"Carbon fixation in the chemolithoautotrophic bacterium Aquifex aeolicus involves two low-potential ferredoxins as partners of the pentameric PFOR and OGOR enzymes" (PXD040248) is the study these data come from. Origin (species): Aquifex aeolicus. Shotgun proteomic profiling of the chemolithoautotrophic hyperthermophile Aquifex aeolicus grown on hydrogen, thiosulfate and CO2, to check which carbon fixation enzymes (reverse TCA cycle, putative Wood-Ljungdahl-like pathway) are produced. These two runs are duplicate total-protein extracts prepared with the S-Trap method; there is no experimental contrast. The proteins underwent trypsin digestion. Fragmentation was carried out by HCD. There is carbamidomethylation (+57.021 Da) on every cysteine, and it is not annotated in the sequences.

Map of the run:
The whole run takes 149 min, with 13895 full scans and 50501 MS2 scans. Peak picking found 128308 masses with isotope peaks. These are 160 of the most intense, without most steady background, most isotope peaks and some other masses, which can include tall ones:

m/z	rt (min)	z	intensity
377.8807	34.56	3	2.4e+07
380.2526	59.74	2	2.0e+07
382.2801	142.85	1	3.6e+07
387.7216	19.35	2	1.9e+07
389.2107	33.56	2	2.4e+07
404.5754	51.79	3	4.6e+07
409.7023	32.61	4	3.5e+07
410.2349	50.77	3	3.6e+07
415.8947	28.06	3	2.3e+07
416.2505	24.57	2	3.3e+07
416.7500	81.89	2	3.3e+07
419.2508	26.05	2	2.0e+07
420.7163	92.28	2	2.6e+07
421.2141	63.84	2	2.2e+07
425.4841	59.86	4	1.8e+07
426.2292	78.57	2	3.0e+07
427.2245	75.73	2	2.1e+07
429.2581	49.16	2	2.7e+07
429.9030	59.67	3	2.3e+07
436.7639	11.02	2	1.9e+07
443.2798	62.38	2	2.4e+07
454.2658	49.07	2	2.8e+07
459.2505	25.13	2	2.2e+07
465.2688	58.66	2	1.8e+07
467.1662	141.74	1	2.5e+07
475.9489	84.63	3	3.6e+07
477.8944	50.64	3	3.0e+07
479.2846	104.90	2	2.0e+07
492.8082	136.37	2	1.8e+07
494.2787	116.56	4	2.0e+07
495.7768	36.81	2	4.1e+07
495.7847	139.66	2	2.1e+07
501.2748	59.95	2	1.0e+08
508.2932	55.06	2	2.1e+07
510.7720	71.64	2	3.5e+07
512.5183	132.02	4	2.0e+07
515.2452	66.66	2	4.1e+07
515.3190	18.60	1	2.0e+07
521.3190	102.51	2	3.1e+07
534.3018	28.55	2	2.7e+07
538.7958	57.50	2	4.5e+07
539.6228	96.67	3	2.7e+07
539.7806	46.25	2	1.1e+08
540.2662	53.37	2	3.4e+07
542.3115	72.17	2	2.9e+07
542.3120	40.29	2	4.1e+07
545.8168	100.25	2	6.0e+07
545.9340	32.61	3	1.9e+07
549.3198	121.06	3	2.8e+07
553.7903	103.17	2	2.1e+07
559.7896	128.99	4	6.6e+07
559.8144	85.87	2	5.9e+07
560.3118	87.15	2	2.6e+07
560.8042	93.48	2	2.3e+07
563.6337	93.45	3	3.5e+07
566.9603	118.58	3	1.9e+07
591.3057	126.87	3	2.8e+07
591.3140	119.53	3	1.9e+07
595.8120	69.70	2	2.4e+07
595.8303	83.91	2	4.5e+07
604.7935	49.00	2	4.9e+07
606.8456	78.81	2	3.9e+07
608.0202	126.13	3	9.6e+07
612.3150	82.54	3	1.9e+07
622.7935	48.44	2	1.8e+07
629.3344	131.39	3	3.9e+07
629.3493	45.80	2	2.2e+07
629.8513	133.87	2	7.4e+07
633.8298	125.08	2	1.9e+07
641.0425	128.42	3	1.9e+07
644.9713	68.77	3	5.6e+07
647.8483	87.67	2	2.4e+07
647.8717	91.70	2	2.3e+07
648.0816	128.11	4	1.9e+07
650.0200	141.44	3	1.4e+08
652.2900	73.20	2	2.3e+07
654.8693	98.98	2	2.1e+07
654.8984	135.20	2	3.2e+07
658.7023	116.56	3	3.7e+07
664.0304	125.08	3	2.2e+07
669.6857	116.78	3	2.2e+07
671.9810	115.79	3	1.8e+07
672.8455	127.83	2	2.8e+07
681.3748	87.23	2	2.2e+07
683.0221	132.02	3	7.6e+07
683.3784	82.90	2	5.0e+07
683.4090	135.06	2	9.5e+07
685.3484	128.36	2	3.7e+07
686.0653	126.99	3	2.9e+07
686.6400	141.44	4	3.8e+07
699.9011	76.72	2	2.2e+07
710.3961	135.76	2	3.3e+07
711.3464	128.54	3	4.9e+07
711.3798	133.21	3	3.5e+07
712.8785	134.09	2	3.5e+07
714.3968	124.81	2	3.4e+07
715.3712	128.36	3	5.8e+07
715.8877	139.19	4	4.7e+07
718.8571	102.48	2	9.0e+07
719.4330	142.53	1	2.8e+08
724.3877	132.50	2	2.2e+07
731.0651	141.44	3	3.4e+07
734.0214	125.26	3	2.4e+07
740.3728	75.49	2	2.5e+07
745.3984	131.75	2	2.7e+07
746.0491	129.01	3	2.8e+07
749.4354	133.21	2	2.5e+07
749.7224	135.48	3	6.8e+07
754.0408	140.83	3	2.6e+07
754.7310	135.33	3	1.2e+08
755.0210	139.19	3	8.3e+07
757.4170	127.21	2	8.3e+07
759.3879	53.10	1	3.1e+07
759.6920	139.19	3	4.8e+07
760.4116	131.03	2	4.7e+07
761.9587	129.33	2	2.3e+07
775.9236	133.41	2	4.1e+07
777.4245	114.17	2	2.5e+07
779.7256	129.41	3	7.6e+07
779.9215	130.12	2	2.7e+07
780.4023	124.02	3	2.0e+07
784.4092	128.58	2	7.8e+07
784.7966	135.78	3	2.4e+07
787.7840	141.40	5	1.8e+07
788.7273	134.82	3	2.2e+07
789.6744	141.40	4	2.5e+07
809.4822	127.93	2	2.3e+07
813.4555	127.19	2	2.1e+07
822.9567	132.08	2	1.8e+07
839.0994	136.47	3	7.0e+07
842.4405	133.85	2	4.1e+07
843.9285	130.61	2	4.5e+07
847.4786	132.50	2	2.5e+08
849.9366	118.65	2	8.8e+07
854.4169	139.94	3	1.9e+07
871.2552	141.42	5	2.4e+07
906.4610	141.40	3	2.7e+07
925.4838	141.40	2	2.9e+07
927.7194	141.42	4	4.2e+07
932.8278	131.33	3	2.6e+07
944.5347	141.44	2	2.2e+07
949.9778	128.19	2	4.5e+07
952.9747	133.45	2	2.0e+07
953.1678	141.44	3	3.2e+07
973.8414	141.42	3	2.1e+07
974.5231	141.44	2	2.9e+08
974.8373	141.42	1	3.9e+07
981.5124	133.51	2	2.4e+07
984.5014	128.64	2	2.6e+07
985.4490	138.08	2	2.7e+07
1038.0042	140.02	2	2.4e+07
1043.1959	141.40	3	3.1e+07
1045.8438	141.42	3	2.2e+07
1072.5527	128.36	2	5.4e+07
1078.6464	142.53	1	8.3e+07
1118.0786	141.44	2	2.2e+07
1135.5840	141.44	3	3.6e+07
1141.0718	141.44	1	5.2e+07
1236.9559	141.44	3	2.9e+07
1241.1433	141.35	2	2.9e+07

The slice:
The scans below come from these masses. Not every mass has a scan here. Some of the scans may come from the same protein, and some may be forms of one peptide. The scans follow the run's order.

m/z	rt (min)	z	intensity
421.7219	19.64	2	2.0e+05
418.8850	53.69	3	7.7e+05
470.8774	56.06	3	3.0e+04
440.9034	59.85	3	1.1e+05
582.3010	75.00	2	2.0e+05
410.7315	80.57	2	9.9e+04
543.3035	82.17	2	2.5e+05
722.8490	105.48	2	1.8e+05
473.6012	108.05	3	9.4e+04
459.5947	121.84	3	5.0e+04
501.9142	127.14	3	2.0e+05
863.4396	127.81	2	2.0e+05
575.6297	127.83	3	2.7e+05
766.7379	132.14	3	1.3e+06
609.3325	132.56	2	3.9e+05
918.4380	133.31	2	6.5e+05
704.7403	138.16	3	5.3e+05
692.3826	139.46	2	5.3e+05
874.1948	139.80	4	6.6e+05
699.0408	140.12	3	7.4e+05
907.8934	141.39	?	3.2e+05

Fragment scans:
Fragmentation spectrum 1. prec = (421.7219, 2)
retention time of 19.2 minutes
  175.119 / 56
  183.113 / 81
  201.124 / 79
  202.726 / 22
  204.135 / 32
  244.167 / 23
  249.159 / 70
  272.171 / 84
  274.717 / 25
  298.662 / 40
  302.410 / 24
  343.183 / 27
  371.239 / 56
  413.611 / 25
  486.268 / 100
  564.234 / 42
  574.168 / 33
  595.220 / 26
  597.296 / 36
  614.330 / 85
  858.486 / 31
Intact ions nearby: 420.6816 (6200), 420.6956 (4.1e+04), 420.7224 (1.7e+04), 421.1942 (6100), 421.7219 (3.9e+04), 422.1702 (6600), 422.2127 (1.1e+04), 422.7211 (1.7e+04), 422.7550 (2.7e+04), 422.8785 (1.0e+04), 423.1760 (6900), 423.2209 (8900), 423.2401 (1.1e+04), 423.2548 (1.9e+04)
Peptide: EVQDVPR
Posterior probability: 0.99
Ion assignments:
  175.119 / 56 (y1+)
  183.113 / 81 (unassigned)
  201.124 / 79 (a2+)
  202.726 / 22 (unassigned)
  204.135 / 32 (unassigned)
  244.167 / 23 (unassigned)
  249.159 / 70 (unassigned)
  272.171 / 84 (y2+)
  274.717 / 25 (unassigned)
  298.662 / 40 (y5-H2O++)
  302.410 / 24 (unassigned)
  343.183 / 27 (unassigned)
  371.239 / 56 (y3+)
  413.611 / 25 (unassigned)
  486.268 / 100 (y4+)
  564.234 / 42 (unassigned)
  574.168 / 33 (unassigned)
  595.220 / 26 (unassigned)
  597.296 / 36 (y5-NH3+)
  614.330 / 85 (y5+)
  858.486 / 31 (unassigned)

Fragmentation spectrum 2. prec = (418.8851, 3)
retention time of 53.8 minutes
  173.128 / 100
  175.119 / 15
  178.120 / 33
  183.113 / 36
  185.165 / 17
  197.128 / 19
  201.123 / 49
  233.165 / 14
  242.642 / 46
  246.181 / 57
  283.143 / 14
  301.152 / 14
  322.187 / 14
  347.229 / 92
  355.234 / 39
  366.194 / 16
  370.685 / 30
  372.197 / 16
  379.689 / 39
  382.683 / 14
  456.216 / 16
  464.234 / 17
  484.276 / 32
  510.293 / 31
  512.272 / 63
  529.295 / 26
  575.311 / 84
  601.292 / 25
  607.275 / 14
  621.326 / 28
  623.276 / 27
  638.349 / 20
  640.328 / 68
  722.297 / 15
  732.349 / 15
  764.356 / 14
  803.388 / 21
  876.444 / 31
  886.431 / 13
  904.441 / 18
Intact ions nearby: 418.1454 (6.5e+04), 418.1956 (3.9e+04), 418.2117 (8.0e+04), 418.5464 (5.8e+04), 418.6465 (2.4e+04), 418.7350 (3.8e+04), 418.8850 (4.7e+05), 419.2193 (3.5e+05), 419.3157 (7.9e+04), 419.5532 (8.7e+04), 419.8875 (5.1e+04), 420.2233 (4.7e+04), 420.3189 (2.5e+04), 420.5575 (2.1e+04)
Peptide: EVLFYHSETK via the M+2 peak
Posterior probability: 0.55
Ion assignments:
  173.128 / 100 (unassigned)
  175.119 / 15 (unassigned)
  178.120 / 33 (unassigned)
  183.113 / 36 (unassigned)
  185.165 / 17 (unassigned)
  197.128 / 19 (unassigned)
  201.123 / 49 (a2+)
  233.165 / 14 (unassigned)
  242.642 / 46 (unassigned)
  246.181 / 57 (unassigned)
  283.143 / 14 (unassigned)
  301.152 / 14 (y5++)
  322.187 / 14 (unassigned)
  347.229 / 92 (unassigned)
  355.234 / 39 (unassigned)
  366.194 / 16 (unassigned)
  370.685 / 30 (unassigned)
  372.197 / 16 (unassigned)
  379.689 / 39 (unassigned)
  382.683 / 14 (y6++)
  456.216 / 16 (y7++)
  464.234 / 17 (y4+)
  484.276 / 32 (unassigned)
  510.293 / 31 (unassigned)
  512.272 / 63 (unassigned)
  529.295 / 26 (unassigned)
  575.311 / 84 (unassigned)
  601.292 / 25 (y5+)
  607.275 / 14 (unassigned)
  621.326 / 28 (unassigned)
  623.276 / 27 (unassigned)
  638.349 / 20 (unassigned)
  640.328 / 68 (unassigned)
  722.297 / 15 (unassigned)
  732.349 / 15 (unassigned)
  764.356 / 14 (y6+)
  803.388 / 21 (unassigned)
  876.444 / 31 (unassigned)
  886.431 / 13 (unassigned)
  904.441 / 18 (unassigned)

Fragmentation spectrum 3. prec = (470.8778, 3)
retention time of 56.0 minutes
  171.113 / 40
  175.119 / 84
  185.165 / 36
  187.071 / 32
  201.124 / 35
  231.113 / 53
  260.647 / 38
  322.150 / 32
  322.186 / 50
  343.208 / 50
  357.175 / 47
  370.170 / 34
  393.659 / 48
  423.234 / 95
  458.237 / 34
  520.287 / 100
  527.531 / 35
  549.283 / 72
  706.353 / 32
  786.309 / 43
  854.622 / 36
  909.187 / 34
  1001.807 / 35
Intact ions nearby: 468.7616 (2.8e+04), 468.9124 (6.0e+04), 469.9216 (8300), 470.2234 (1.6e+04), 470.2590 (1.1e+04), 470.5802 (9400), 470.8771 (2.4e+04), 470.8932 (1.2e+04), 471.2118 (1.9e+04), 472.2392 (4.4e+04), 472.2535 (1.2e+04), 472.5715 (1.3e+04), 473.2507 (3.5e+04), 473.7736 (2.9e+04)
Peptide: unassigned

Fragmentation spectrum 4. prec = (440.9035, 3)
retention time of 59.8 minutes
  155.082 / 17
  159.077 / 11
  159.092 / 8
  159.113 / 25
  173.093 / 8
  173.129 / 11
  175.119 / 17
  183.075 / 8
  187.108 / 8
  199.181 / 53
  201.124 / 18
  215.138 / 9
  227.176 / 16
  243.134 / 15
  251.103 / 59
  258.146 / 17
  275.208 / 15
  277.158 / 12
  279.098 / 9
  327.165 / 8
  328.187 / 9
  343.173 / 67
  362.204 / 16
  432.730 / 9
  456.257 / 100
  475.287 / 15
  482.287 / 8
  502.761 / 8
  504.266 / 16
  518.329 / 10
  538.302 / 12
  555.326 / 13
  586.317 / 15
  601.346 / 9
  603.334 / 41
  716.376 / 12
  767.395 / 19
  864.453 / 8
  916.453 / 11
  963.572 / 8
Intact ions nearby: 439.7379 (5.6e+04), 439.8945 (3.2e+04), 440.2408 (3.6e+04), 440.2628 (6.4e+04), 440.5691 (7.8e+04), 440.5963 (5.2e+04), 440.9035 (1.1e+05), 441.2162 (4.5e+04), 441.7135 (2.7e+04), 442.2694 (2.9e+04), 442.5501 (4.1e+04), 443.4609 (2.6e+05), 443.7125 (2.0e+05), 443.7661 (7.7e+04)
Peptide: RADIPYELSQK via the M+1 peak
Posterior probability: 0.99
Ion assignments:
  155.082 / 17 (unassigned)
  159.077 / 11 (unassigned)
  159.092 / 8 (unassigned)
  159.113 / 25 (unassigned)
  173.093 / 8 (y3-NH3++)
  173.129 / 11 (unassigned)
  175.119 / 17 (unassigned)
  183.075 / 8 (unassigned)
  187.108 / 8 (unassigned)
  199.181 / 53 (unassigned)
  201.124 / 18 (unassigned)
  215.138 / 9 (unassigned)
  227.176 / 16 (unassigned)
  243.134 / 15 (unassigned)
  251.103 / 59 (unassigned)
  258.146 / 17 (y2-NH3+)
  275.208 / 15 (unassigned)
  277.158 / 12 (b5++)
  279.098 / 9 (unassigned)
  327.165 / 8 (unassigned)
  328.187 / 9 (unassigned)
  343.173 / 67 (b3+)
  362.204 / 16 (y3+)
  432.730 / 9 (y7++)
  456.257 / 100 (b4+)
  475.287 / 15 (y4+)
  482.287 / 8 (unassigned)
  502.761 / 8 (unassigned)
  504.266 / 16 (unassigned)
  518.329 / 10 (unassigned)
  538.302 / 12 (unassigned)
  555.326 / 13 (unassigned)
  586.317 / 15 (y5-H2O+)
  601.346 / 9 (unassigned)
  603.334 / 41 (unassigned)
  716.376 / 12 (b6+)
  767.395 / 19 (y6+)
  864.453 / 8 (y7+)
  916.453 / 11 (unassigned)
  963.572 / 8 (unassigned)

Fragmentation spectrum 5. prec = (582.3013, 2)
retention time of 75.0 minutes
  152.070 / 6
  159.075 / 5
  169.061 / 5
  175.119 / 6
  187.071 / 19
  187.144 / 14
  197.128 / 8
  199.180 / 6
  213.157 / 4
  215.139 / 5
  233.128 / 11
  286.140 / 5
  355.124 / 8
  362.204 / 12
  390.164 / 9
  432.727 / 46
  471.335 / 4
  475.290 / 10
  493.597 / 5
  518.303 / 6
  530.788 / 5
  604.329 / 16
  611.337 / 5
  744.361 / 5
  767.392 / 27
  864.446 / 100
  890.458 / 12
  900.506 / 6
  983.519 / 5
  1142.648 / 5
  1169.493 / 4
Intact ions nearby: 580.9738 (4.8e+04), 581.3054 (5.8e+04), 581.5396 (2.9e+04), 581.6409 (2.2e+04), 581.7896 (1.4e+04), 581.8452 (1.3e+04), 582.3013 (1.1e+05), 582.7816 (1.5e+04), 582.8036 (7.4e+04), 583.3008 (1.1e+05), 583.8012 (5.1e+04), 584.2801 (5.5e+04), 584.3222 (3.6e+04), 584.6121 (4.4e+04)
Peptide: ADIPYELSQK
Posterior probability: 0.99
Ion assignments:
  152.070 / 6 (unassigned)
  159.075 / 5 (a2+)
  169.061 / 5 (b2-H2O+)
  175.119 / 6 (unassigned)
  187.071 / 19 (b2+)
  187.144 / 14 (unassigned)
  197.128 / 8 (unassigned)
  199.180 / 6 (unassigned)
  213.157 / 4 (unassigned)
  215.139 / 5 (unassigned)
  233.128 / 11 (unassigned)
  286.140 / 5 (unassigned)
  355.124 / 8 (unassigned)
  362.204 / 12 (y3+)
  390.164 / 9 (internal PYE)
  432.727 / 46 (y7++)
  471.335 / 4 (unassigned)
  475.290 / 10 (y4+)
  493.597 / 5 (unassigned)
  518.303 / 6 (unassigned)
  530.788 / 5 (unassigned)
  604.329 / 16 (y5+)
  611.337 / 5 (unassigned)
  744.361 / 5 (unassigned)
  767.392 / 27 (y6+)
  864.446 / 100 (y7+)
  890.458 / 12 (unassigned)
  900.506 / 6 (unassigned)
  983.519 / 5 (unassigned)
  1142.648 / 5 (unassigned)
  1169.493 / 4 (unassigned)

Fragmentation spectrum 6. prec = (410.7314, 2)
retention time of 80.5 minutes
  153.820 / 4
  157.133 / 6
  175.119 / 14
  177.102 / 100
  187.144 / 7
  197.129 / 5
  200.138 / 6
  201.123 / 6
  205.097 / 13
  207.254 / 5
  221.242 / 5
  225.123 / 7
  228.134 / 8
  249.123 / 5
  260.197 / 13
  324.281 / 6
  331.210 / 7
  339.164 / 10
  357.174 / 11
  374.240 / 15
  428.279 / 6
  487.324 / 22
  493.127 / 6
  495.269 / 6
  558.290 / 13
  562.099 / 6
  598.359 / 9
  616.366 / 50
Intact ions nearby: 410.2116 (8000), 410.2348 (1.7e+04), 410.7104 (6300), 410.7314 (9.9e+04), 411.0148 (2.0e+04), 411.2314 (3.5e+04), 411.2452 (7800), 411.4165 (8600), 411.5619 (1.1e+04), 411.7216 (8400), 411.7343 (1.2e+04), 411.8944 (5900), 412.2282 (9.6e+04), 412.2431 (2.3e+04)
Peptide: GFELNLK
Posterior probability: 0.95
Ion assignments:
  153.820 / 4 (unassigned)
  157.133 / 6 (unassigned)
  175.119 / 14 (unassigned)
  177.102 / 100 (a2+)
  187.144 / 7 (unassigned)
  197.129 / 5 (unassigned)
  200.138 / 6 (internal LN-CO)
  201.123 / 6 (unassigned)
  205.097 / 13 (b2+)
  207.254 / 5 (unassigned)
  221.242 / 5 (unassigned)
  225.123 / 7 (unassigned)
  228.134 / 8 (internal LN)
  249.123 / 5 (unassigned)
  260.197 / 13 (y2+)
  324.281 / 6 (unassigned)
  331.210 / 7 (unassigned)
  339.164 / 10 (internal ELN-H2O)
  357.174 / 11 (internal ELN)
  374.240 / 15 (y3+)
  428.279 / 6 (unassigned)
  487.324 / 22 (y4+)
  493.127 / 6 (unassigned)
  495.269 / 6 (unassigned)
  558.290 / 13 (unassigned)
  562.099 / 6 (unassigned)
  598.359 / 9 (y5-H2O+)
  616.366 / 50 (y5+)

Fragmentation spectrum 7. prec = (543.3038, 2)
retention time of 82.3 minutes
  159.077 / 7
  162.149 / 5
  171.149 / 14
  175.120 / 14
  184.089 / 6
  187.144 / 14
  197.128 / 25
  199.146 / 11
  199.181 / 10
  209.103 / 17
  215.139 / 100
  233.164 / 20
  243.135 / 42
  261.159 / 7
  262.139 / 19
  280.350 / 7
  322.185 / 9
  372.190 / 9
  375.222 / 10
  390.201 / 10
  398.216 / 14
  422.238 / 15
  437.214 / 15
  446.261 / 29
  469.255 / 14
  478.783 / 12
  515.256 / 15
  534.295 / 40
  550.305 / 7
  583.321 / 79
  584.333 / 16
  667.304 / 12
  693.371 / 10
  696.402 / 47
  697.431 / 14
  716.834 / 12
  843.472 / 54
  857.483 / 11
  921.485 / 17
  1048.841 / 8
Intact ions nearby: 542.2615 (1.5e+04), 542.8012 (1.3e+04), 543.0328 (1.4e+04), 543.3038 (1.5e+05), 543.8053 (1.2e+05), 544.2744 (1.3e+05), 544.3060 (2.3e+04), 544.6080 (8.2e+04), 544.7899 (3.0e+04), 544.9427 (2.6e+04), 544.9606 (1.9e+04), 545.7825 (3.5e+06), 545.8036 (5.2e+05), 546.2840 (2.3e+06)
Peptide: ELFIHALDK
Posterior probability: 0.99
Ion assignments:
  159.077 / 7 (unassigned)
  162.149 / 5 (unassigned)
  171.149 / 14 (unassigned)
  175.120 / 14 (unassigned)
  184.089 / 6 (unassigned)
  187.144 / 14 (unassigned)
  197.128 / 25 (unassigned)
  199.146 / 11 (unassigned)
  199.181 / 10 (unassigned)
  209.103 / 17 (internal HA)
  215.139 / 100 (a2+)
  233.164 / 20 (internal LF-CO)
  243.135 / 42 (b2+)
  261.159 / 7 (internal LF)
  262.139 / 19 (y2+)
  280.350 / 7 (unassigned)
  322.185 / 9 (internal IHA)
  372.190 / 9 (b3-H2O+)
  375.222 / 10 (y3+)
  390.201 / 10 (b3+)
  398.216 / 14 (internal FIH)
  422.238 / 15 (y7++)
  437.214 / 15 (internal HALD)
  446.261 / 29 (y4+)
  469.255 / 14 (internal FIHA)
  478.783 / 12 (y8++)
  515.256 / 15 (unassigned)
  534.295 / 40 (p-H2O++)
  550.305 / 7 (unassigned)
  583.321 / 79 (y5+)
  584.333 / 16 (unassigned)
  667.304 / 12 (unassigned)
  693.371 / 10 (b6-H2O+)
  696.402 / 47 (y6+)
  697.431 / 14 (unassigned)
  716.834 / 12 (unassigned)
  843.472 / 54 (y7+)
  857.483 / 11 (unassigned)
  921.485 / 17 (b8-H2O+)
  1048.841 / 8 (unassigned)

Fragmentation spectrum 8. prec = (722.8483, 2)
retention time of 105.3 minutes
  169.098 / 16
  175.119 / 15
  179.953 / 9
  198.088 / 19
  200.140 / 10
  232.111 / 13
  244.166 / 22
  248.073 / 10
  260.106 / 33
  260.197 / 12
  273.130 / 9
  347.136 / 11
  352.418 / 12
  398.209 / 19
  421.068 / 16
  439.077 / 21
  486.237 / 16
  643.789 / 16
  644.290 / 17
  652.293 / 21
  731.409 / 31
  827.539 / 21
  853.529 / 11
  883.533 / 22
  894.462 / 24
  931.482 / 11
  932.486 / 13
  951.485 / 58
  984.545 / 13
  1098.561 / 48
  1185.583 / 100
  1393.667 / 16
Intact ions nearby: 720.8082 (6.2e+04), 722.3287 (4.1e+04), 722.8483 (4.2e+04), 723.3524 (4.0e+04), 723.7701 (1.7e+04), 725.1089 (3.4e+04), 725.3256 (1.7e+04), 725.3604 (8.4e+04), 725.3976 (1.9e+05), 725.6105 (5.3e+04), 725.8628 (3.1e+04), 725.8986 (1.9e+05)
Peptide: VCSFGYENLSIR
Posterior probability: 0.99
Ion assignments:
  169.098 / 16 (unassigned)
  175.119 / 15 (y1+)
  179.953 / 9 (unassigned)
  198.088 / 19 (unassigned)
  200.140 / 10 (unassigned)
  232.111 / 13 (a2+)
  244.166 / 22 (unassigned)
  248.073 / 10 (unassigned)
  260.106 / 33 (b2+)
  260.197 / 12 (unassigned)
  273.130 / 9 (unassigned)
  347.136 / 11 (b3+)
  352.418 / 12 (unassigned)
  398.209 / 19 (unassigned)
  421.068 / 16 (unassigned)
  439.077 / 21 (unassigned)
  486.237 / 16 (unassigned)
  643.789 / 16 (unassigned)
  644.290 / 17 (unassigned)
  652.293 / 21 (unassigned)
  731.409 / 31 (y6+)
  827.539 / 21 (unassigned)
  853.529 / 11 (unassigned)
  883.533 / 22 (unassigned)
  894.462 / 24 (y7+)
  931.482 / 11 (unassigned)
  932.486 / 13 (unassigned)
  951.485 / 58 (y8+)
  984.545 / 13 (unassigned)
  1098.561 / 48 (y9+)
  1185.583 / 100 (y10+)
  1393.667 / 16 (unassigned)

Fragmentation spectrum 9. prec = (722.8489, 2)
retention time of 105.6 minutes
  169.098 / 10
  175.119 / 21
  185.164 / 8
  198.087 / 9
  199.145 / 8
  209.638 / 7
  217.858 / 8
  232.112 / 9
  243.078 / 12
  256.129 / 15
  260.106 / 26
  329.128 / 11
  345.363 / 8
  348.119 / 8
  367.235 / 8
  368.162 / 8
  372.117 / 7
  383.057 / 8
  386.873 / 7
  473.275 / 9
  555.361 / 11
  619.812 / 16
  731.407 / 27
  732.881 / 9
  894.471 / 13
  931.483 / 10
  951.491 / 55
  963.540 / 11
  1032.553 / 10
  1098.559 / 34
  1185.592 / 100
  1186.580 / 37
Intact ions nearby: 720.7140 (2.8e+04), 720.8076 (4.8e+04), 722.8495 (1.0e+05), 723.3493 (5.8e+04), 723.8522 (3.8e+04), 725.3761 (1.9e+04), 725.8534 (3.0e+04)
Same precursor as scan 8 and at about the same time. Shared peaks include scan 8's b2+, y1+, y6+, y7+, y8+, y9+ and y10+.
Peptide: VCSFGYENLSIR
Posterior probability: 0.99
Ion assignments:
  169.098 / 10 (unassigned)
  175.119 / 21 (y1+)
  185.164 / 8 (unassigned)
  198.087 / 9 (unassigned)
  199.145 / 8 (unassigned)
  209.638 / 7 (unassigned)
  217.858 / 8 (unassigned)
  232.112 / 9 (a2+)
  243.078 / 12 (unassigned)
  256.129 / 15 (unassigned)
  260.106 / 26 (b2+)
  329.128 / 11 (b3-H2O+)
  345.363 / 8 (unassigned)
  348.119 / 8 (unassigned)
  367.235 / 8 (unassigned)
  368.162 / 8 (internal FGY)
  372.117 / 7 (unassigned)
  383.057 / 8 (unassigned)
  386.873 / 7 (unassigned)
  473.275 / 9 (unassigned)
  555.361 / 11 (unassigned)
  619.812 / 16 (unassigned)
  731.407 / 27 (y6+)
  732.881 / 9 (unassigned)
  894.471 / 13 (y7+)
  931.483 / 10 (unassigned)
  951.491 / 55 (y8+)
  963.540 / 11 (unassigned)
  1032.553 / 10 (unassigned)
  1098.559 / 34 (y9+)
  1185.592 / 100 (y10+)
  1186.580 / 37 (unassigned)

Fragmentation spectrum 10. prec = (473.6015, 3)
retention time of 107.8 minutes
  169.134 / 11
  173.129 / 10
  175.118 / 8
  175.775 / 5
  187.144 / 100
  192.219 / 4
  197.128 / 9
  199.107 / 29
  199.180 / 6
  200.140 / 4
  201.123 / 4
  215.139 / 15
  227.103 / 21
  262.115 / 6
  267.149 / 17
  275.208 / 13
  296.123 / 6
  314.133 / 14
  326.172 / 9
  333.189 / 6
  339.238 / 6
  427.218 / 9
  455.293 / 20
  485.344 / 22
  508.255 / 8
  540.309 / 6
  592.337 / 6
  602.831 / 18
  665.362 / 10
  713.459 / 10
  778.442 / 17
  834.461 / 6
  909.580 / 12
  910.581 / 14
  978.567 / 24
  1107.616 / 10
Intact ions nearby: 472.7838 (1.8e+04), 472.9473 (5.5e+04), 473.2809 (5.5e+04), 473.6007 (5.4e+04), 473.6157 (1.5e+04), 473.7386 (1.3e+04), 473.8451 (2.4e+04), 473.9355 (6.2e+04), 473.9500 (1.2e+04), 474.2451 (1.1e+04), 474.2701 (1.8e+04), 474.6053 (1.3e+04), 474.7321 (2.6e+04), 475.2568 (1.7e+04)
Peptide: TIPESIINEFKK
Posterior probability: 0.99
Ion assignments:
  169.134 / 11 (unassigned)
  173.129 / 10 (internal SI-CO)
  175.118 / 8 (unassigned)
  175.775 / 5 (unassigned)
  187.144 / 100 (a2+)
  192.219 / 4 (unassigned)
  197.128 / 9 (b2-H2O+)
  199.107 / 29 (internal PE-CO)
  199.180 / 6 (unassigned)
  200.140 / 4 (unassigned)
  201.123 / 4 (internal SI)
  215.139 / 15 (b2+)
  227.103 / 21 (internal PE)
  262.115 / 6 (unassigned)
  267.149 / 17 (unassigned)
  275.208 / 13 (y2+)
  296.123 / 6 (internal PES-H2O)
  314.133 / 14 (internal PES)
  326.172 / 9 (unassigned)
  333.189 / 6 (y5++)
  339.238 / 6 (unassigned)
  427.218 / 9 (internal IPES)
  455.293 / 20 (unassigned)
  485.344 / 22 (unassigned)
  508.255 / 8 (unassigned)
  540.309 / 6 (unassigned)
  592.337 / 6 (unassigned)
  602.831 / 18 (y10++)
  665.362 / 10 (y5+)
  713.459 / 10 (unassigned)
  778.442 / 17 (y6+)
  834.461 / 6 (unassigned)
  909.580 / 12 (unassigned)
  910.581 / 14 (unassigned)
  978.567 / 24 (y8+)
  1107.616 / 10 (y9+)
Probably mixed in: FFGGVPVEVPLKK (3+, m/z 472.95): y4+ 485.344, b5+ 508.255, y6+ 713.459, y8+ 909.580

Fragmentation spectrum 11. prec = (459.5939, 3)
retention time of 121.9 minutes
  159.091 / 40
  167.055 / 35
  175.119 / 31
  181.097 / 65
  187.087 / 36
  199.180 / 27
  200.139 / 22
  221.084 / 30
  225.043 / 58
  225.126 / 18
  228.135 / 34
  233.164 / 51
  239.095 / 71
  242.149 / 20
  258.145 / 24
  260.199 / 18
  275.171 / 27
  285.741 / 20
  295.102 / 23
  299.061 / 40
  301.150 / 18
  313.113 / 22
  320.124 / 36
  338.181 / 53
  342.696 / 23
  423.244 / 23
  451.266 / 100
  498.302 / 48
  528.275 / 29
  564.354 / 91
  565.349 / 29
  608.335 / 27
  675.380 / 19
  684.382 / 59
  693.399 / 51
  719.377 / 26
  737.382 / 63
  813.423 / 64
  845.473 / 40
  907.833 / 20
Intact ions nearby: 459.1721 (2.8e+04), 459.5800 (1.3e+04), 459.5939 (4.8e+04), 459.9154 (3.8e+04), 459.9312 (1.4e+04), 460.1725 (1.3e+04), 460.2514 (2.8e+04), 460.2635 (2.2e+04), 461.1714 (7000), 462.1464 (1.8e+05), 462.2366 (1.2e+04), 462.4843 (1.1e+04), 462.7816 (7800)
Peptide: ERVIWEIIYR
Posterior probability: 0.99
Ion assignments:
  159.091 / 40 (imm W)
  167.055 / 35 (unassigned)
  175.119 / 31 (y1+)
  181.097 / 65 (unassigned)
  187.087 / 36 (unassigned)
  199.180 / 27 (unassigned)
  200.139 / 22 (unassigned)
  221.084 / 30 (unassigned)
  225.043 / 58 (unassigned)
  225.126 / 18 (unassigned)
  228.135 / 34 (unassigned)
  233.164 / 51 (unassigned)
  239.095 / 71 (unassigned)
  242.149 / 20 (unassigned)
  258.145 / 24 (unassigned)
  260.199 / 18 (unassigned)
  275.171 / 27 (unassigned)
  285.741 / 20 (unassigned)
  295.102 / 23 (unassigned)
  299.061 / 40 (unassigned)
  301.150 / 18 (unassigned)
  313.113 / 22 (unassigned)
  320.124 / 36 (unassigned)
  338.181 / 53 (y2+)
  342.696 / 23 (b5++)
  423.244 / 23 (unassigned)
  451.266 / 100 (y3+)
  498.302 / 48 (b4+)
  528.275 / 29 (unassigned)
  564.354 / 91 (y4+)
  565.349 / 29 (unassigned)
  608.335 / 27 (unassigned)
  675.380 / 19 (y5-H2O+)
  684.382 / 59 (b5+)
  693.399 / 51 (y5+)
  719.377 / 26 (unassigned)
  737.382 / 63 (unassigned)
  813.423 / 64 (b6+)
  845.473 / 40 (unassigned)
  907.833 / 20 (unassigned)

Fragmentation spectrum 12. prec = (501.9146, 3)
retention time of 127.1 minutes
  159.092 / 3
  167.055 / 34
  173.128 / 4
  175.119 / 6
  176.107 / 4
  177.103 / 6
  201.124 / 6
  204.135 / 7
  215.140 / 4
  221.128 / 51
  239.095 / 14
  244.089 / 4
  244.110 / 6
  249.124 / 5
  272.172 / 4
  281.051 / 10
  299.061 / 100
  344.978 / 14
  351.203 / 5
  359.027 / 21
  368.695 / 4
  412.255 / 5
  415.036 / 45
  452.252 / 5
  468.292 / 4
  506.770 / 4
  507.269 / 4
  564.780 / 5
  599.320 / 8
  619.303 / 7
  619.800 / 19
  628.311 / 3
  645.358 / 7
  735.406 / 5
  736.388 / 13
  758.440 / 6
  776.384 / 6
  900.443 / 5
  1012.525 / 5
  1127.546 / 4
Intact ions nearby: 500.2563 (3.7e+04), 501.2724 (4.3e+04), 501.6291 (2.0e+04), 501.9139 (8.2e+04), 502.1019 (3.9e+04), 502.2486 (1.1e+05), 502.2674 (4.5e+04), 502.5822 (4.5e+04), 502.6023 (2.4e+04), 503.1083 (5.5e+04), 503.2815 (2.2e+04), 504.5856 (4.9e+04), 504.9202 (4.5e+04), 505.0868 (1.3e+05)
Peptide: TFQDLYHFTFGK
Posterior probability: 0.99
Ion assignments:
  159.092 / 3 (unassigned)
  167.055 / 34 (unassigned)
  173.128 / 4 (unassigned)
  175.119 / 6 (unassigned)
  176.107 / 4 (y3++)
  177.103 / 6 (unassigned)
  201.124 / 6 (unassigned)
  204.135 / 7 (y2+)
  215.140 / 4 (unassigned)
  221.128 / 51 (a2+)
  239.095 / 14 (unassigned)
  244.089 / 4 (unassigned)
  244.110 / 6 (unassigned)
  249.124 / 5 (b2+)
  272.172 / 4 (unassigned)
  281.051 / 10 (unassigned)
  299.061 / 100 (unassigned)
  344.978 / 14 (unassigned)
  351.203 / 5 (y3+)
  359.027 / 21 (unassigned)
  368.695 / 4 (y6++)
  412.255 / 5 (unassigned)
  415.036 / 45 (unassigned)
  452.252 / 5 (y4+)
  468.292 / 4 (unassigned)
  506.770 / 4 (y8++)
  507.269 / 4 (y8++ 13C)
  564.780 / 5 (unassigned)
  599.320 / 8 (y5+)
  619.303 / 7 (y10-H2O++)
  619.800 / 19 (y10-NH3++)
  628.311 / 3 (y10++)
  645.358 / 7 (unassigned)
  735.406 / 5 (unassigned)
  736.388 / 13 (y6+)
  758.440 / 6 (unassigned)
  776.384 / 6 (unassigned)
  900.443 / 5 (unassigned)
  1012.525 / 5 (y8+)
  1127.546 / 4 (y9+)

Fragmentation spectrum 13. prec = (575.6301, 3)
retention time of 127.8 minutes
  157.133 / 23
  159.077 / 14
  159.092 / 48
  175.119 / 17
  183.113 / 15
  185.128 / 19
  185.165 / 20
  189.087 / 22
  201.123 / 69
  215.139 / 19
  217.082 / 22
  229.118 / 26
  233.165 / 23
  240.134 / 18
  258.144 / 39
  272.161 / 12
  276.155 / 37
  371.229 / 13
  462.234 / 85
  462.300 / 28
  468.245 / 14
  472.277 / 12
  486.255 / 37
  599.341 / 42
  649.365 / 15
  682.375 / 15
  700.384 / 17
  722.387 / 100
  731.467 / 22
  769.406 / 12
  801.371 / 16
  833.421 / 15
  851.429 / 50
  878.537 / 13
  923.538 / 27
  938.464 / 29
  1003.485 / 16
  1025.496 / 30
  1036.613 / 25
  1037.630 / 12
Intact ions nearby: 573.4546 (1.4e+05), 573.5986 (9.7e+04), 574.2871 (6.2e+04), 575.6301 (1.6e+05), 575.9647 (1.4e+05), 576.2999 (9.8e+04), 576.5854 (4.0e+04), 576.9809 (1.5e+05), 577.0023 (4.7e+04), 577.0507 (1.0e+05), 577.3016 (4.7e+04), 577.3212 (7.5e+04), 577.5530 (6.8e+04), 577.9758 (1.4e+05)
Peptide: DLKEITSSEFLWEK
Posterior probability: 0.99
Ion assignments:
  157.133 / 23 (unassigned)
  159.077 / 14 (unassigned)
  159.092 / 48 (imm W)
  175.119 / 17 (unassigned)
  183.113 / 15 (unassigned)
  185.128 / 19 (unassigned)
  185.165 / 20 (unassigned)
  189.087 / 22 (internal TS)
  201.123 / 69 (a2+)
  215.139 / 19 (internal IT)
  217.082 / 22 (internal SE)
  229.118 / 26 (b2+)
  233.165 / 23 (unassigned)
  240.134 / 18 (unassigned)
  258.144 / 39 (y2-H2O+)
  272.161 / 12 (unassigned)
  276.155 / 37 (y2+)
  371.229 / 13 (internal LKE)
  462.234 / 85 (y3+)
  462.300 / 28 (unassigned)
  468.245 / 14 (b4-H2O+)
  472.277 / 12 (internal KEIT)
  486.255 / 37 (b4+)
  599.341 / 42 (b5+)
  649.365 / 15 (unassigned)
  682.375 / 15 (b6-H2O+)
  700.384 / 17 (b6+)
  722.387 / 100 (y5+)
  731.467 / 22 (unassigned)
  769.406 / 12 (b7-H2O+)
  801.371 / 16 (unassigned)
  833.421 / 15 (y6-H2O+)
  851.429 / 50 (y6+)
  878.537 / 13 (unassigned)
  923.538 / 27 (unassigned)
  938.464 / 29 (y7+)
  1003.485 / 16 (b9+)
  1025.496 / 30 (y8+)
  1036.613 / 25 (unassigned)
  1037.630 / 12 (unassigned)

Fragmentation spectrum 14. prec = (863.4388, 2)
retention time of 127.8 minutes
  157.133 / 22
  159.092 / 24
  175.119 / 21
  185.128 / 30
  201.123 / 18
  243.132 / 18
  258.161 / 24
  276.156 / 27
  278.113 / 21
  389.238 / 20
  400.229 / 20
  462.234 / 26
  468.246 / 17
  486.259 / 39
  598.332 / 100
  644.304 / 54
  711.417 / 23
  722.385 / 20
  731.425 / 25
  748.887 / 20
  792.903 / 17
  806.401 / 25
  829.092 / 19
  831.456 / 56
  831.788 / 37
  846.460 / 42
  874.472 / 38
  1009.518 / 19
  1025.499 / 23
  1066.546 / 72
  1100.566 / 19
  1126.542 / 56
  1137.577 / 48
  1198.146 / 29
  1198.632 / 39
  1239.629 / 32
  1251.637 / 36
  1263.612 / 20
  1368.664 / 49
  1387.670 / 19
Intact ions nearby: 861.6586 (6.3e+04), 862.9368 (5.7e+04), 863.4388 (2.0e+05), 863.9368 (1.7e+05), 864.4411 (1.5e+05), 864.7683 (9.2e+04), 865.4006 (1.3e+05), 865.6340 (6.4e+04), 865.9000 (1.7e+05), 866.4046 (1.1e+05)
Peptide: DLKEITSSEFLWEK via the M+1 peak
Posterior probability: 0.99
Ion assignments:
  157.133 / 22 (unassigned)
  159.092 / 24 (imm W)
  175.119 / 21 (unassigned)
  185.128 / 30 (unassigned)
  201.123 / 18 (a2+)
  243.132 / 18 (unassigned)
  258.161 / 24 (unassigned)
  276.156 / 27 (y2+)
  278.113 / 21 (unassigned)
  389.238 / 20 (unassigned)
  400.229 / 20 (unassigned)
  462.234 / 26 (y3+)
  468.246 / 17 (b4-H2O+)
  486.259 / 39 (b4+)
  598.332 / 100 (unassigned)
  644.304 / 54 (unassigned)
  711.417 / 23 (unassigned)
  722.385 / 20 (y5+)
  731.425 / 25 (unassigned)
  748.887 / 20 (y12++)
  792.903 / 17 (unassigned)
  806.401 / 25 (unassigned)
  829.092 / 19 (unassigned)
  831.456 / 56 (unassigned)
  831.788 / 37 (unassigned)
  846.460 / 42 (unassigned)
  874.472 / 38 (unassigned)
  1009.518 / 19 (unassigned)
  1025.499 / 23 (y8+)
  1066.546 / 72 (unassigned)
  1100.566 / 19 (unassigned)
  1126.542 / 56 (y9+)
  1137.577 / 48 (unassigned)
  1198.146 / 29 (unassigned)
  1198.632 / 39 (unassigned)
  1239.629 / 32 (y10+)
  1251.637 / 36 (unassigned)
  1263.612 / 20 (unassigned)
  1368.664 / 49 (y11+)
  1387.670 / 19 (unassigned)

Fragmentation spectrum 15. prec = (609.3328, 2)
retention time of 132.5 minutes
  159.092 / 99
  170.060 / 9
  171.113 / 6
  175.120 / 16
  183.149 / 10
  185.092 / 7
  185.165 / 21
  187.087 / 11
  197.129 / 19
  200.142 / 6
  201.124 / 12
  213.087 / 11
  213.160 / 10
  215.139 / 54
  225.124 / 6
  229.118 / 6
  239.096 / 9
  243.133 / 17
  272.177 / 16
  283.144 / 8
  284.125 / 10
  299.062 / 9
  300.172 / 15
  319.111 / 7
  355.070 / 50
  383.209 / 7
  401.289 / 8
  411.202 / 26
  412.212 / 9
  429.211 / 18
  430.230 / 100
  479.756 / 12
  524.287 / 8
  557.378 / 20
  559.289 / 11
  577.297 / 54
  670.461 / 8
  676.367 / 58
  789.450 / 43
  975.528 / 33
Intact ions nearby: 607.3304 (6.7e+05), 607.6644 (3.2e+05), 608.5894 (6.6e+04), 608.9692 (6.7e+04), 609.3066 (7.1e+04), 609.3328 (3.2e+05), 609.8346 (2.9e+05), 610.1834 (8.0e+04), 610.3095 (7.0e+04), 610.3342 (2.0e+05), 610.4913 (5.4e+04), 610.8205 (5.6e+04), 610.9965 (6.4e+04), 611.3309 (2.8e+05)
Peptide: ELWLVFPGEK
Posterior probability: 0.99
Ion assignments:
  159.092 / 99 (imm W)
  170.060 / 9 (unassigned)
  171.113 / 6 (unassigned)
  175.120 / 16 (unassigned)
  183.149 / 10 (unassigned)
  185.092 / 7 (unassigned)
  185.165 / 21 (internal LV-CO)
  187.087 / 11 (unassigned)
  197.129 / 19 (unassigned)
  200.142 / 6 (unassigned)
  201.124 / 12 (unassigned)
  213.087 / 11 (unassigned)
  213.160 / 10 (internal LV)
  215.139 / 54 (a2+)
  225.124 / 6 (b2-H2O+)
  229.118 / 6 (unassigned)
  239.096 / 9 (unassigned)
  243.133 / 17 (b2+)
  272.177 / 16 (internal LW-CO)
  283.144 / 8 (unassigned)
  284.125 / 10 (internal PGE)
  299.062 / 9 (unassigned)
  300.172 / 15 (internal LW)
  319.111 / 7 (unassigned)
  355.070 / 50 (unassigned)
  383.209 / 7 (unassigned)
  401.289 / 8 (unassigned)
  411.202 / 26 (b3-H2O+)
  412.212 / 9 (unassigned)
  429.211 / 18 (b3+)
  430.230 / 100 (y4+)
  479.756 / 12 (y8-NH3++)
  524.287 / 8 (b4-H2O+)
  557.378 / 20 (unassigned)
  559.289 / 11 (y5-H2O+)
  577.297 / 54 (y5+)
  670.461 / 8 (unassigned)
  676.367 / 58 (y6+)
  789.450 / 43 (y7+)
  975.528 / 33 (y8+)

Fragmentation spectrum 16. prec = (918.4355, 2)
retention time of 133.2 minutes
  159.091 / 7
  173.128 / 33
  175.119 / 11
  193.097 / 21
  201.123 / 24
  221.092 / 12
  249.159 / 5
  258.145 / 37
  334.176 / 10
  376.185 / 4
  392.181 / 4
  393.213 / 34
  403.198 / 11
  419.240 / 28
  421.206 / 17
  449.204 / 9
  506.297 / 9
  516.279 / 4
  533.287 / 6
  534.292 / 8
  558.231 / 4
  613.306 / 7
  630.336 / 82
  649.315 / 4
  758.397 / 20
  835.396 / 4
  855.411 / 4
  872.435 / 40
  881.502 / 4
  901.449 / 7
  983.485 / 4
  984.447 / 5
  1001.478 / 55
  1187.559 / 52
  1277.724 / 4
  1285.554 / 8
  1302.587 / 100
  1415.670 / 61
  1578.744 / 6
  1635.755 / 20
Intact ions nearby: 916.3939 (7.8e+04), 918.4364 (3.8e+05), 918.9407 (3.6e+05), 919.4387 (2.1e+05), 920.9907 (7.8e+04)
Peptide: SLGYLDWENQPNPFR
Posterior probability: 0.99
Ion assignments:
  159.091 / 7 (imm W)
  173.128 / 33 (a2+)
  175.119 / 11 (y1+)
  193.097 / 21 (internal GY-CO)
  201.123 / 24 (b2+)
  221.092 / 12 (internal GY)
  249.159 / 5 (unassigned)
  258.145 / 37 (b3+)
  334.176 / 10 (internal LGY)
  376.185 / 4 (unassigned)
  392.181 / 4 (internal YLD)
  393.213 / 34 (a4+)
  403.198 / 11 (b4-H2O+)
  419.240 / 28 (y3+)
  421.206 / 17 (b4+)
  449.204 / 9 (internal GYLD)
  506.297 / 9 (a5+)
  516.279 / 4 (b5-H2O+)
  533.287 / 6 (y4+)
  534.292 / 8 (b5+)
  558.231 / 4 (internal WENQ)
  613.306 / 7 (y5-NH3+)
  630.336 / 82 (y5+)
  649.315 / 4 (b6+)
  758.397 / 20 (y6+)
  835.396 / 4 (b7+)
  855.411 / 4 (y7-NH3+)
  872.435 / 40 (y7+)
  881.502 / 4 (unassigned)
  901.449 / 7 (unassigned)
  983.485 / 4 (unassigned)
  984.447 / 5 (y8-NH3+)
  1001.478 / 55 (y8+)
  1187.559 / 52 (y9+)
  1277.724 / 4 (unassigned)
  1285.554 / 8 (y10-NH3+)
  1302.587 / 100 (y10+)
  1415.670 / 61 (y11+)
  1578.744 / 6 (y12+)
  1635.755 / 20 (y13+)

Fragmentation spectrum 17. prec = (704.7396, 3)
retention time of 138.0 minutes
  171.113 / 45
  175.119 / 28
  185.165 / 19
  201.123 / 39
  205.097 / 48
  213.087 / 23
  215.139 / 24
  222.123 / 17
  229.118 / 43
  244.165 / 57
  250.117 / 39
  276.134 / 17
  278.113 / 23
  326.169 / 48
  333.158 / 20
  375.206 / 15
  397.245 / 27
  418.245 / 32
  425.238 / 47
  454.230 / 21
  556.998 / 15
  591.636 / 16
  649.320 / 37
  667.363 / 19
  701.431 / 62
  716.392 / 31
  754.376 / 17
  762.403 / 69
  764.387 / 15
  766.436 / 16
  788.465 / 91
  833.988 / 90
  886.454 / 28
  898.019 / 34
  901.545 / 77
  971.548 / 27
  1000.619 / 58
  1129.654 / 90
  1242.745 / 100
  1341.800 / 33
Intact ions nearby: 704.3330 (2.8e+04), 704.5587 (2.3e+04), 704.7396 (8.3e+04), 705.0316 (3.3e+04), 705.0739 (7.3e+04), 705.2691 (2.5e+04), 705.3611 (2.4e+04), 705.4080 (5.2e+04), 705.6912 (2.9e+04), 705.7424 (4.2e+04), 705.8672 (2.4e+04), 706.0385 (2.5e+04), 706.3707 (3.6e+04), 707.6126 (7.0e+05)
Peptide: GIFGAPDLVIEVISPSTLKR
Posterior probability: 0.99
Ion assignments:
  171.113 / 45 (b2+)
  175.119 / 28 (y1+)
  185.165 / 19 (unassigned)
  201.123 / 39 (internal IS)
  205.097 / 48 (internal FG)
  213.087 / 23 (internal PD)
  215.139 / 24 (internal TL)
  222.123 / 17 (unassigned)
  229.118 / 43 (internal DL)
  244.165 / 57 (unassigned)
  250.117 / 39 (unassigned)
  276.134 / 17 (internal FGA)
  278.113 / 23 (unassigned)
  326.169 / 48 (internal PDL)
  333.158 / 20 (unassigned)
  375.206 / 15 (b4+)
  397.245 / 27 (internal VISP)
  418.245 / 32 (unassigned)
  425.238 / 47 (internal PDLV)
  454.230 / 21 (unassigned)
  556.998 / 15 (unassigned)
  591.636 / 16 (unassigned)
  649.320 / 37 (unassigned)
  667.363 / 19 (internal PDLVIE)
  701.431 / 62 (y6+)
  716.392 / 31 (unassigned)
  754.376 / 17 (unassigned)
  762.403 / 69 (unassigned)
  764.387 / 15 (unassigned)
  766.436 / 16 (unassigned)
  788.465 / 91 (y7+)
  833.988 / 90 (y15++)
  886.454 / 28 (unassigned)
  898.019 / 34 (y17++)
  901.545 / 77 (y8+)
  971.548 / 27 (y18++)
  1000.619 / 58 (y9+)
  1129.654 / 90 (y10+)
  1242.745 / 100 (y11+)
  1341.800 / 33 (y12+)

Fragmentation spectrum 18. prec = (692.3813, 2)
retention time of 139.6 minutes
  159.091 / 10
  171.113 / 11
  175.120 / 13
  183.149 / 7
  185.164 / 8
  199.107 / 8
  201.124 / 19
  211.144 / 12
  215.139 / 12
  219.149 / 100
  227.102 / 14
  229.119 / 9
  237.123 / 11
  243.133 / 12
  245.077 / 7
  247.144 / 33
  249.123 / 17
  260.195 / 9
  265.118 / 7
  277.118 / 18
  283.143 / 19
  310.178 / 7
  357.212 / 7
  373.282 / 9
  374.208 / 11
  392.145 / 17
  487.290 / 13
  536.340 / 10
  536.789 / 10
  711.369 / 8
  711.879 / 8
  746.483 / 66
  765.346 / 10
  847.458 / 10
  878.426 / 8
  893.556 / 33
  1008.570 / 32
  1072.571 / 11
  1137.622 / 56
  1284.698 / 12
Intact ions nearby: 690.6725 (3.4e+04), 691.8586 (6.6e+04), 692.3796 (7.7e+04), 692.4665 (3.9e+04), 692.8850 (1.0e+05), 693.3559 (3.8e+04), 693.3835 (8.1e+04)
Peptide: VFEDFPLYLLK
Posterior probability: 0.99
Ion assignments:
  159.091 / 10 (unassigned)
  171.113 / 11 (unassigned)
  175.120 / 13 (unassigned)
  183.149 / 7 (internal PL-CO)
  185.164 / 8 (unassigned)
  199.107 / 8 (unassigned)
  201.124 / 19 (unassigned)
  211.144 / 12 (internal PL)
  215.139 / 12 (unassigned)
  219.149 / 100 (a2+)
  227.102 / 14 (unassigned)
  229.119 / 9 (unassigned)
  237.123 / 11 (unassigned)
  243.133 / 12 (unassigned)
  245.077 / 7 (internal ED)
  247.144 / 33 (b2+)
  249.123 / 17 (internal FE-CO)
  260.195 / 9 (y2+)
  265.118 / 7 (unassigned)
  277.118 / 18 (internal FE)
  283.143 / 19 (unassigned)
  310.178 / 7 (unassigned)
  357.212 / 7 (unassigned)
  373.282 / 9 (y3+)
  374.208 / 11 (internal PLY)
  392.145 / 17 (internal FED)
  487.290 / 13 (internal PLYL)
  536.340 / 10 (y4+)
  536.789 / 10 (unassigned)
  711.369 / 8 (unassigned)
  711.879 / 8 (unassigned)
  746.483 / 66 (y6+)
  765.346 / 10 (unassigned)
  847.458 / 10 (unassigned)
  878.426 / 8 (unassigned)
  893.556 / 33 (y7+)
  1008.570 / 32 (y8+)
  1072.571 / 11 (unassigned)
  1137.622 / 56 (y9+)
  1284.698 / 12 (y10+)

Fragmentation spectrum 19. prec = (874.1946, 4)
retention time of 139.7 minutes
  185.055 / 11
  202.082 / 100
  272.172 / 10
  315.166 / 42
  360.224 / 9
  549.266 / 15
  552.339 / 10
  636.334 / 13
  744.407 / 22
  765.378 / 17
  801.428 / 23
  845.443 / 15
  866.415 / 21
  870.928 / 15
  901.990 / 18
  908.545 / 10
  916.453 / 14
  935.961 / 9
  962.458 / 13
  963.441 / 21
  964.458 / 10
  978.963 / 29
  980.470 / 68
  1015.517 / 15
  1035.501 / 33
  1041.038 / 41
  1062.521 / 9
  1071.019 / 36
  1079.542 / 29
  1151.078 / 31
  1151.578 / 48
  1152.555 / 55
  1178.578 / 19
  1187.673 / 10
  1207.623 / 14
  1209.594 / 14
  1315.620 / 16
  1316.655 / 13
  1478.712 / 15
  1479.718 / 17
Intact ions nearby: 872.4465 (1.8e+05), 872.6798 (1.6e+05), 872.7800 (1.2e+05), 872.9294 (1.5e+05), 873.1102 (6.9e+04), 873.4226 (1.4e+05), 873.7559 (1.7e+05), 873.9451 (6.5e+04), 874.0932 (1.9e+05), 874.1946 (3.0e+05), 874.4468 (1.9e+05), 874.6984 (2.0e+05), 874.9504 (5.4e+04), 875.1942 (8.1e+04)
Peptide: LDLPLLKDPSHPYEALYDYGLVNTEEFNVK via the M+1 peak
Posterior probability: 0.90
Ion assignments:
  185.055 / 11 (unassigned)
  202.082 / 100 (unassigned)
  272.172 / 10 (unassigned)
  315.166 / 42 (internal VNT)
  360.224 / 9 (y3+)
  549.266 / 15 (unassigned)
  552.339 / 10 (b5+)
  636.334 / 13 (y5+)
  744.407 / 22 (unassigned)
  765.378 / 17 (y6+)
  801.428 / 23 (unassigned)
  845.443 / 15 (b15++)
  866.415 / 21 (y7+)
  870.928 / 15 (unassigned)
  901.990 / 18 (b16++)
  908.545 / 10 (b8+)
  916.453 / 14 (unassigned)
  935.961 / 9 (unassigned)
  962.458 / 13 (y8-H2O+)
  963.441 / 21 (y8-NH3+)
  964.458 / 10 (unassigned)
  978.963 / 29 (unassigned)
  980.470 / 68 (y8+)
  1015.517 / 15 (unassigned)
  1035.501 / 33 (unassigned)
  1041.038 / 41 (b18++)
  1062.521 / 9 (y9-NH3+)
  1071.019 / 36 (unassigned)
  1079.542 / 29 (y9+)
  1151.078 / 31 (b20++)
  1151.578 / 48 (b20++ 13C)
  1152.555 / 55 (unassigned)
  1178.578 / 19 (unassigned)
  1187.673 / 10 (unassigned)
  1207.623 / 14 (b21++)
  1209.594 / 14 (unassigned)
  1315.620 / 16 (unassigned)
  1316.655 / 13 (unassigned)
  1478.712 / 15 (unassigned)
  1479.718 / 17 (unassigned)

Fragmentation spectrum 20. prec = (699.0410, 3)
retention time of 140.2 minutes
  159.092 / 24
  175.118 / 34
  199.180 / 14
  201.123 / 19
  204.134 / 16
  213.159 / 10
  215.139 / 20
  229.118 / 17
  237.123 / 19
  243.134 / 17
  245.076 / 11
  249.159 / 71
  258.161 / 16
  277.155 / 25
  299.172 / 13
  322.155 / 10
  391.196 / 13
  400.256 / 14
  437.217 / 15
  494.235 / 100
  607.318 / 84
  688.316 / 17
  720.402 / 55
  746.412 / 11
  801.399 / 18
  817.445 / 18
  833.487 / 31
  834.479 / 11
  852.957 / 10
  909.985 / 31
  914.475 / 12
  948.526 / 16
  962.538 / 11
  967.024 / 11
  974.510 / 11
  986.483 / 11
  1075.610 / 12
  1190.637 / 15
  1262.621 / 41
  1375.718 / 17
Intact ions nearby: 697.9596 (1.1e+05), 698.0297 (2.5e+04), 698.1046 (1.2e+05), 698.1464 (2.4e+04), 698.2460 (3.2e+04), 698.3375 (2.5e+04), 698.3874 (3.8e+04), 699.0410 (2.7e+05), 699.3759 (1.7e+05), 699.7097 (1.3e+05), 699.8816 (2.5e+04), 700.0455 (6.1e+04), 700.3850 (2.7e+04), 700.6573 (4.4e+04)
Peptide: YLNALSDKDLEILLGFDR
Posterior probability: 0.99
Ion assignments:
  159.092 / 24 (unassigned)
  175.118 / 34 (y1+)
  199.180 / 14 (unassigned)
  201.123 / 19 (internal LS)
  204.134 / 16 (unassigned)
  213.159 / 10 (unassigned)
  215.139 / 20 (internal LE-CO)
  229.118 / 17 (internal DL)
  237.123 / 19 (unassigned)
  243.134 / 17 (internal LE)
  245.076 / 11 (unassigned)
  249.159 / 71 (a2+)
  258.161 / 16 (unassigned)
  277.155 / 25 (b2+)
  299.172 / 13 (internal LNA)
  322.155 / 10 (unassigned)
  391.196 / 13 (b3+)
  400.256 / 14 (unassigned)
  437.217 / 15 (y3+)
  494.235 / 100 (y4+)
  607.318 / 84 (y5+)
  688.316 / 17 (unassigned)
  720.402 / 55 (y6+)
  746.412 / 11 (unassigned)
  801.399 / 18 (unassigned)
  817.445 / 18 (y14++)
  833.487 / 31 (y7+)
  834.479 / 11 (unassigned)
  852.957 / 10 (y15++)
  909.985 / 31 (y16++)
  914.475 / 12 (unassigned)
  948.526 / 16 (unassigned)
  962.538 / 11 (y8+)
  967.024 / 11 (unassigned)
  974.510 / 11 (unassigned)
  986.483 / 11 (unassigned)
  1075.610 / 12 (y9+)
  1190.637 / 15 (y10+)
  1262.621 / 41 (b11+)
  1375.718 / 17 (b12+)

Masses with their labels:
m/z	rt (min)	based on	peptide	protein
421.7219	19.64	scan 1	EVQDVPR	Nitroreductase domain-containing protein (O67067)
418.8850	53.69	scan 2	EVLFYHSETK via the M+2 peak (uncertain)	Nitroreductase domain-containing protein (O67067), if the peptide is right
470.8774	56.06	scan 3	no label	-
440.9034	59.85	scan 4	RADIPYELSQK via the M+1 peak	Nitroreductase domain-containing protein (O67067)
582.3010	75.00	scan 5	ADIPYELSQK	Nitroreductase domain-containing protein (O67067)
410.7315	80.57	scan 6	GFELNLK	Putative restriction endonuclease domain-containing protein (O67253)
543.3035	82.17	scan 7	ELFIHALDK	Nitroreductase domain-containing protein (O67067)
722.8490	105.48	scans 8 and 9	VCSFGYENLSIR	Putative restriction endonuclease domain-containing protein (O67253)
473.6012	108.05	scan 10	TIPESIINEFKK	Nitroreductase domain-containing protein (O67067)
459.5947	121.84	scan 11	ERVIWEIIYR	Nitroreductase domain-containing protein (O67067)
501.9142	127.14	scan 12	TFQDLYHFTFGK	Nitroreductase domain-containing protein (O67067)
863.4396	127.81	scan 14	DLKEITSSEFLWEK via the M+1 peak	Nitroreductase domain-containing protein (O67067)
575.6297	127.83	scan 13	DLKEITSSEFLWEK	Nitroreductase domain-containing protein (O67067)
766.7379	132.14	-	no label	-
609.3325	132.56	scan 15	ELWLVFPGEK	Putative restriction endonuclease domain-containing protein (O67253)
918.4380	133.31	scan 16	SLGYLDWENQPNPFR	Nitroreductase domain-containing protein (O67067)
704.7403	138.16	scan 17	GIFGAPDLVIEVISPSTLKR	Putative restriction endonuclease domain-containing protein (O67253)
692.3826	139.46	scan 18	VFEDFPLYLLK	Nitroreductase domain-containing protein (O67067)
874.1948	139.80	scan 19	LDLPLLKDPSHPYEALYDYGLVNTEEFNVK via the M+1 peak	Nitroreductase domain-containing protein (O67067)
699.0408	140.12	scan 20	YLNALSDKDLEILLGFDR	Nitroreductase domain-containing protein (O67067)
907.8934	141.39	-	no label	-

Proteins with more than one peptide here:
- Scans 1, 4, 5, 7, 10, 11, 12, 13, 14, 16, 18, 19 and 20: 12 peptides of Nitroreductase domain-containing protein (aq_922, O67067). These scans cover residues 24-38, 46-75, 140-150, 207-224, 245-263, 276-285, 339-347, 394-418 and 506-517 of its 538 residues. Scan 2 may belong here too.
- Scans 6, 8, 9, 15 and 17: 4 peptides of Putative restriction endonuclease domain-containing protein (aq_1194, O67253). These scans cover residues 96-115, 131-140, 154-165 and 171-177 of its 180 residues.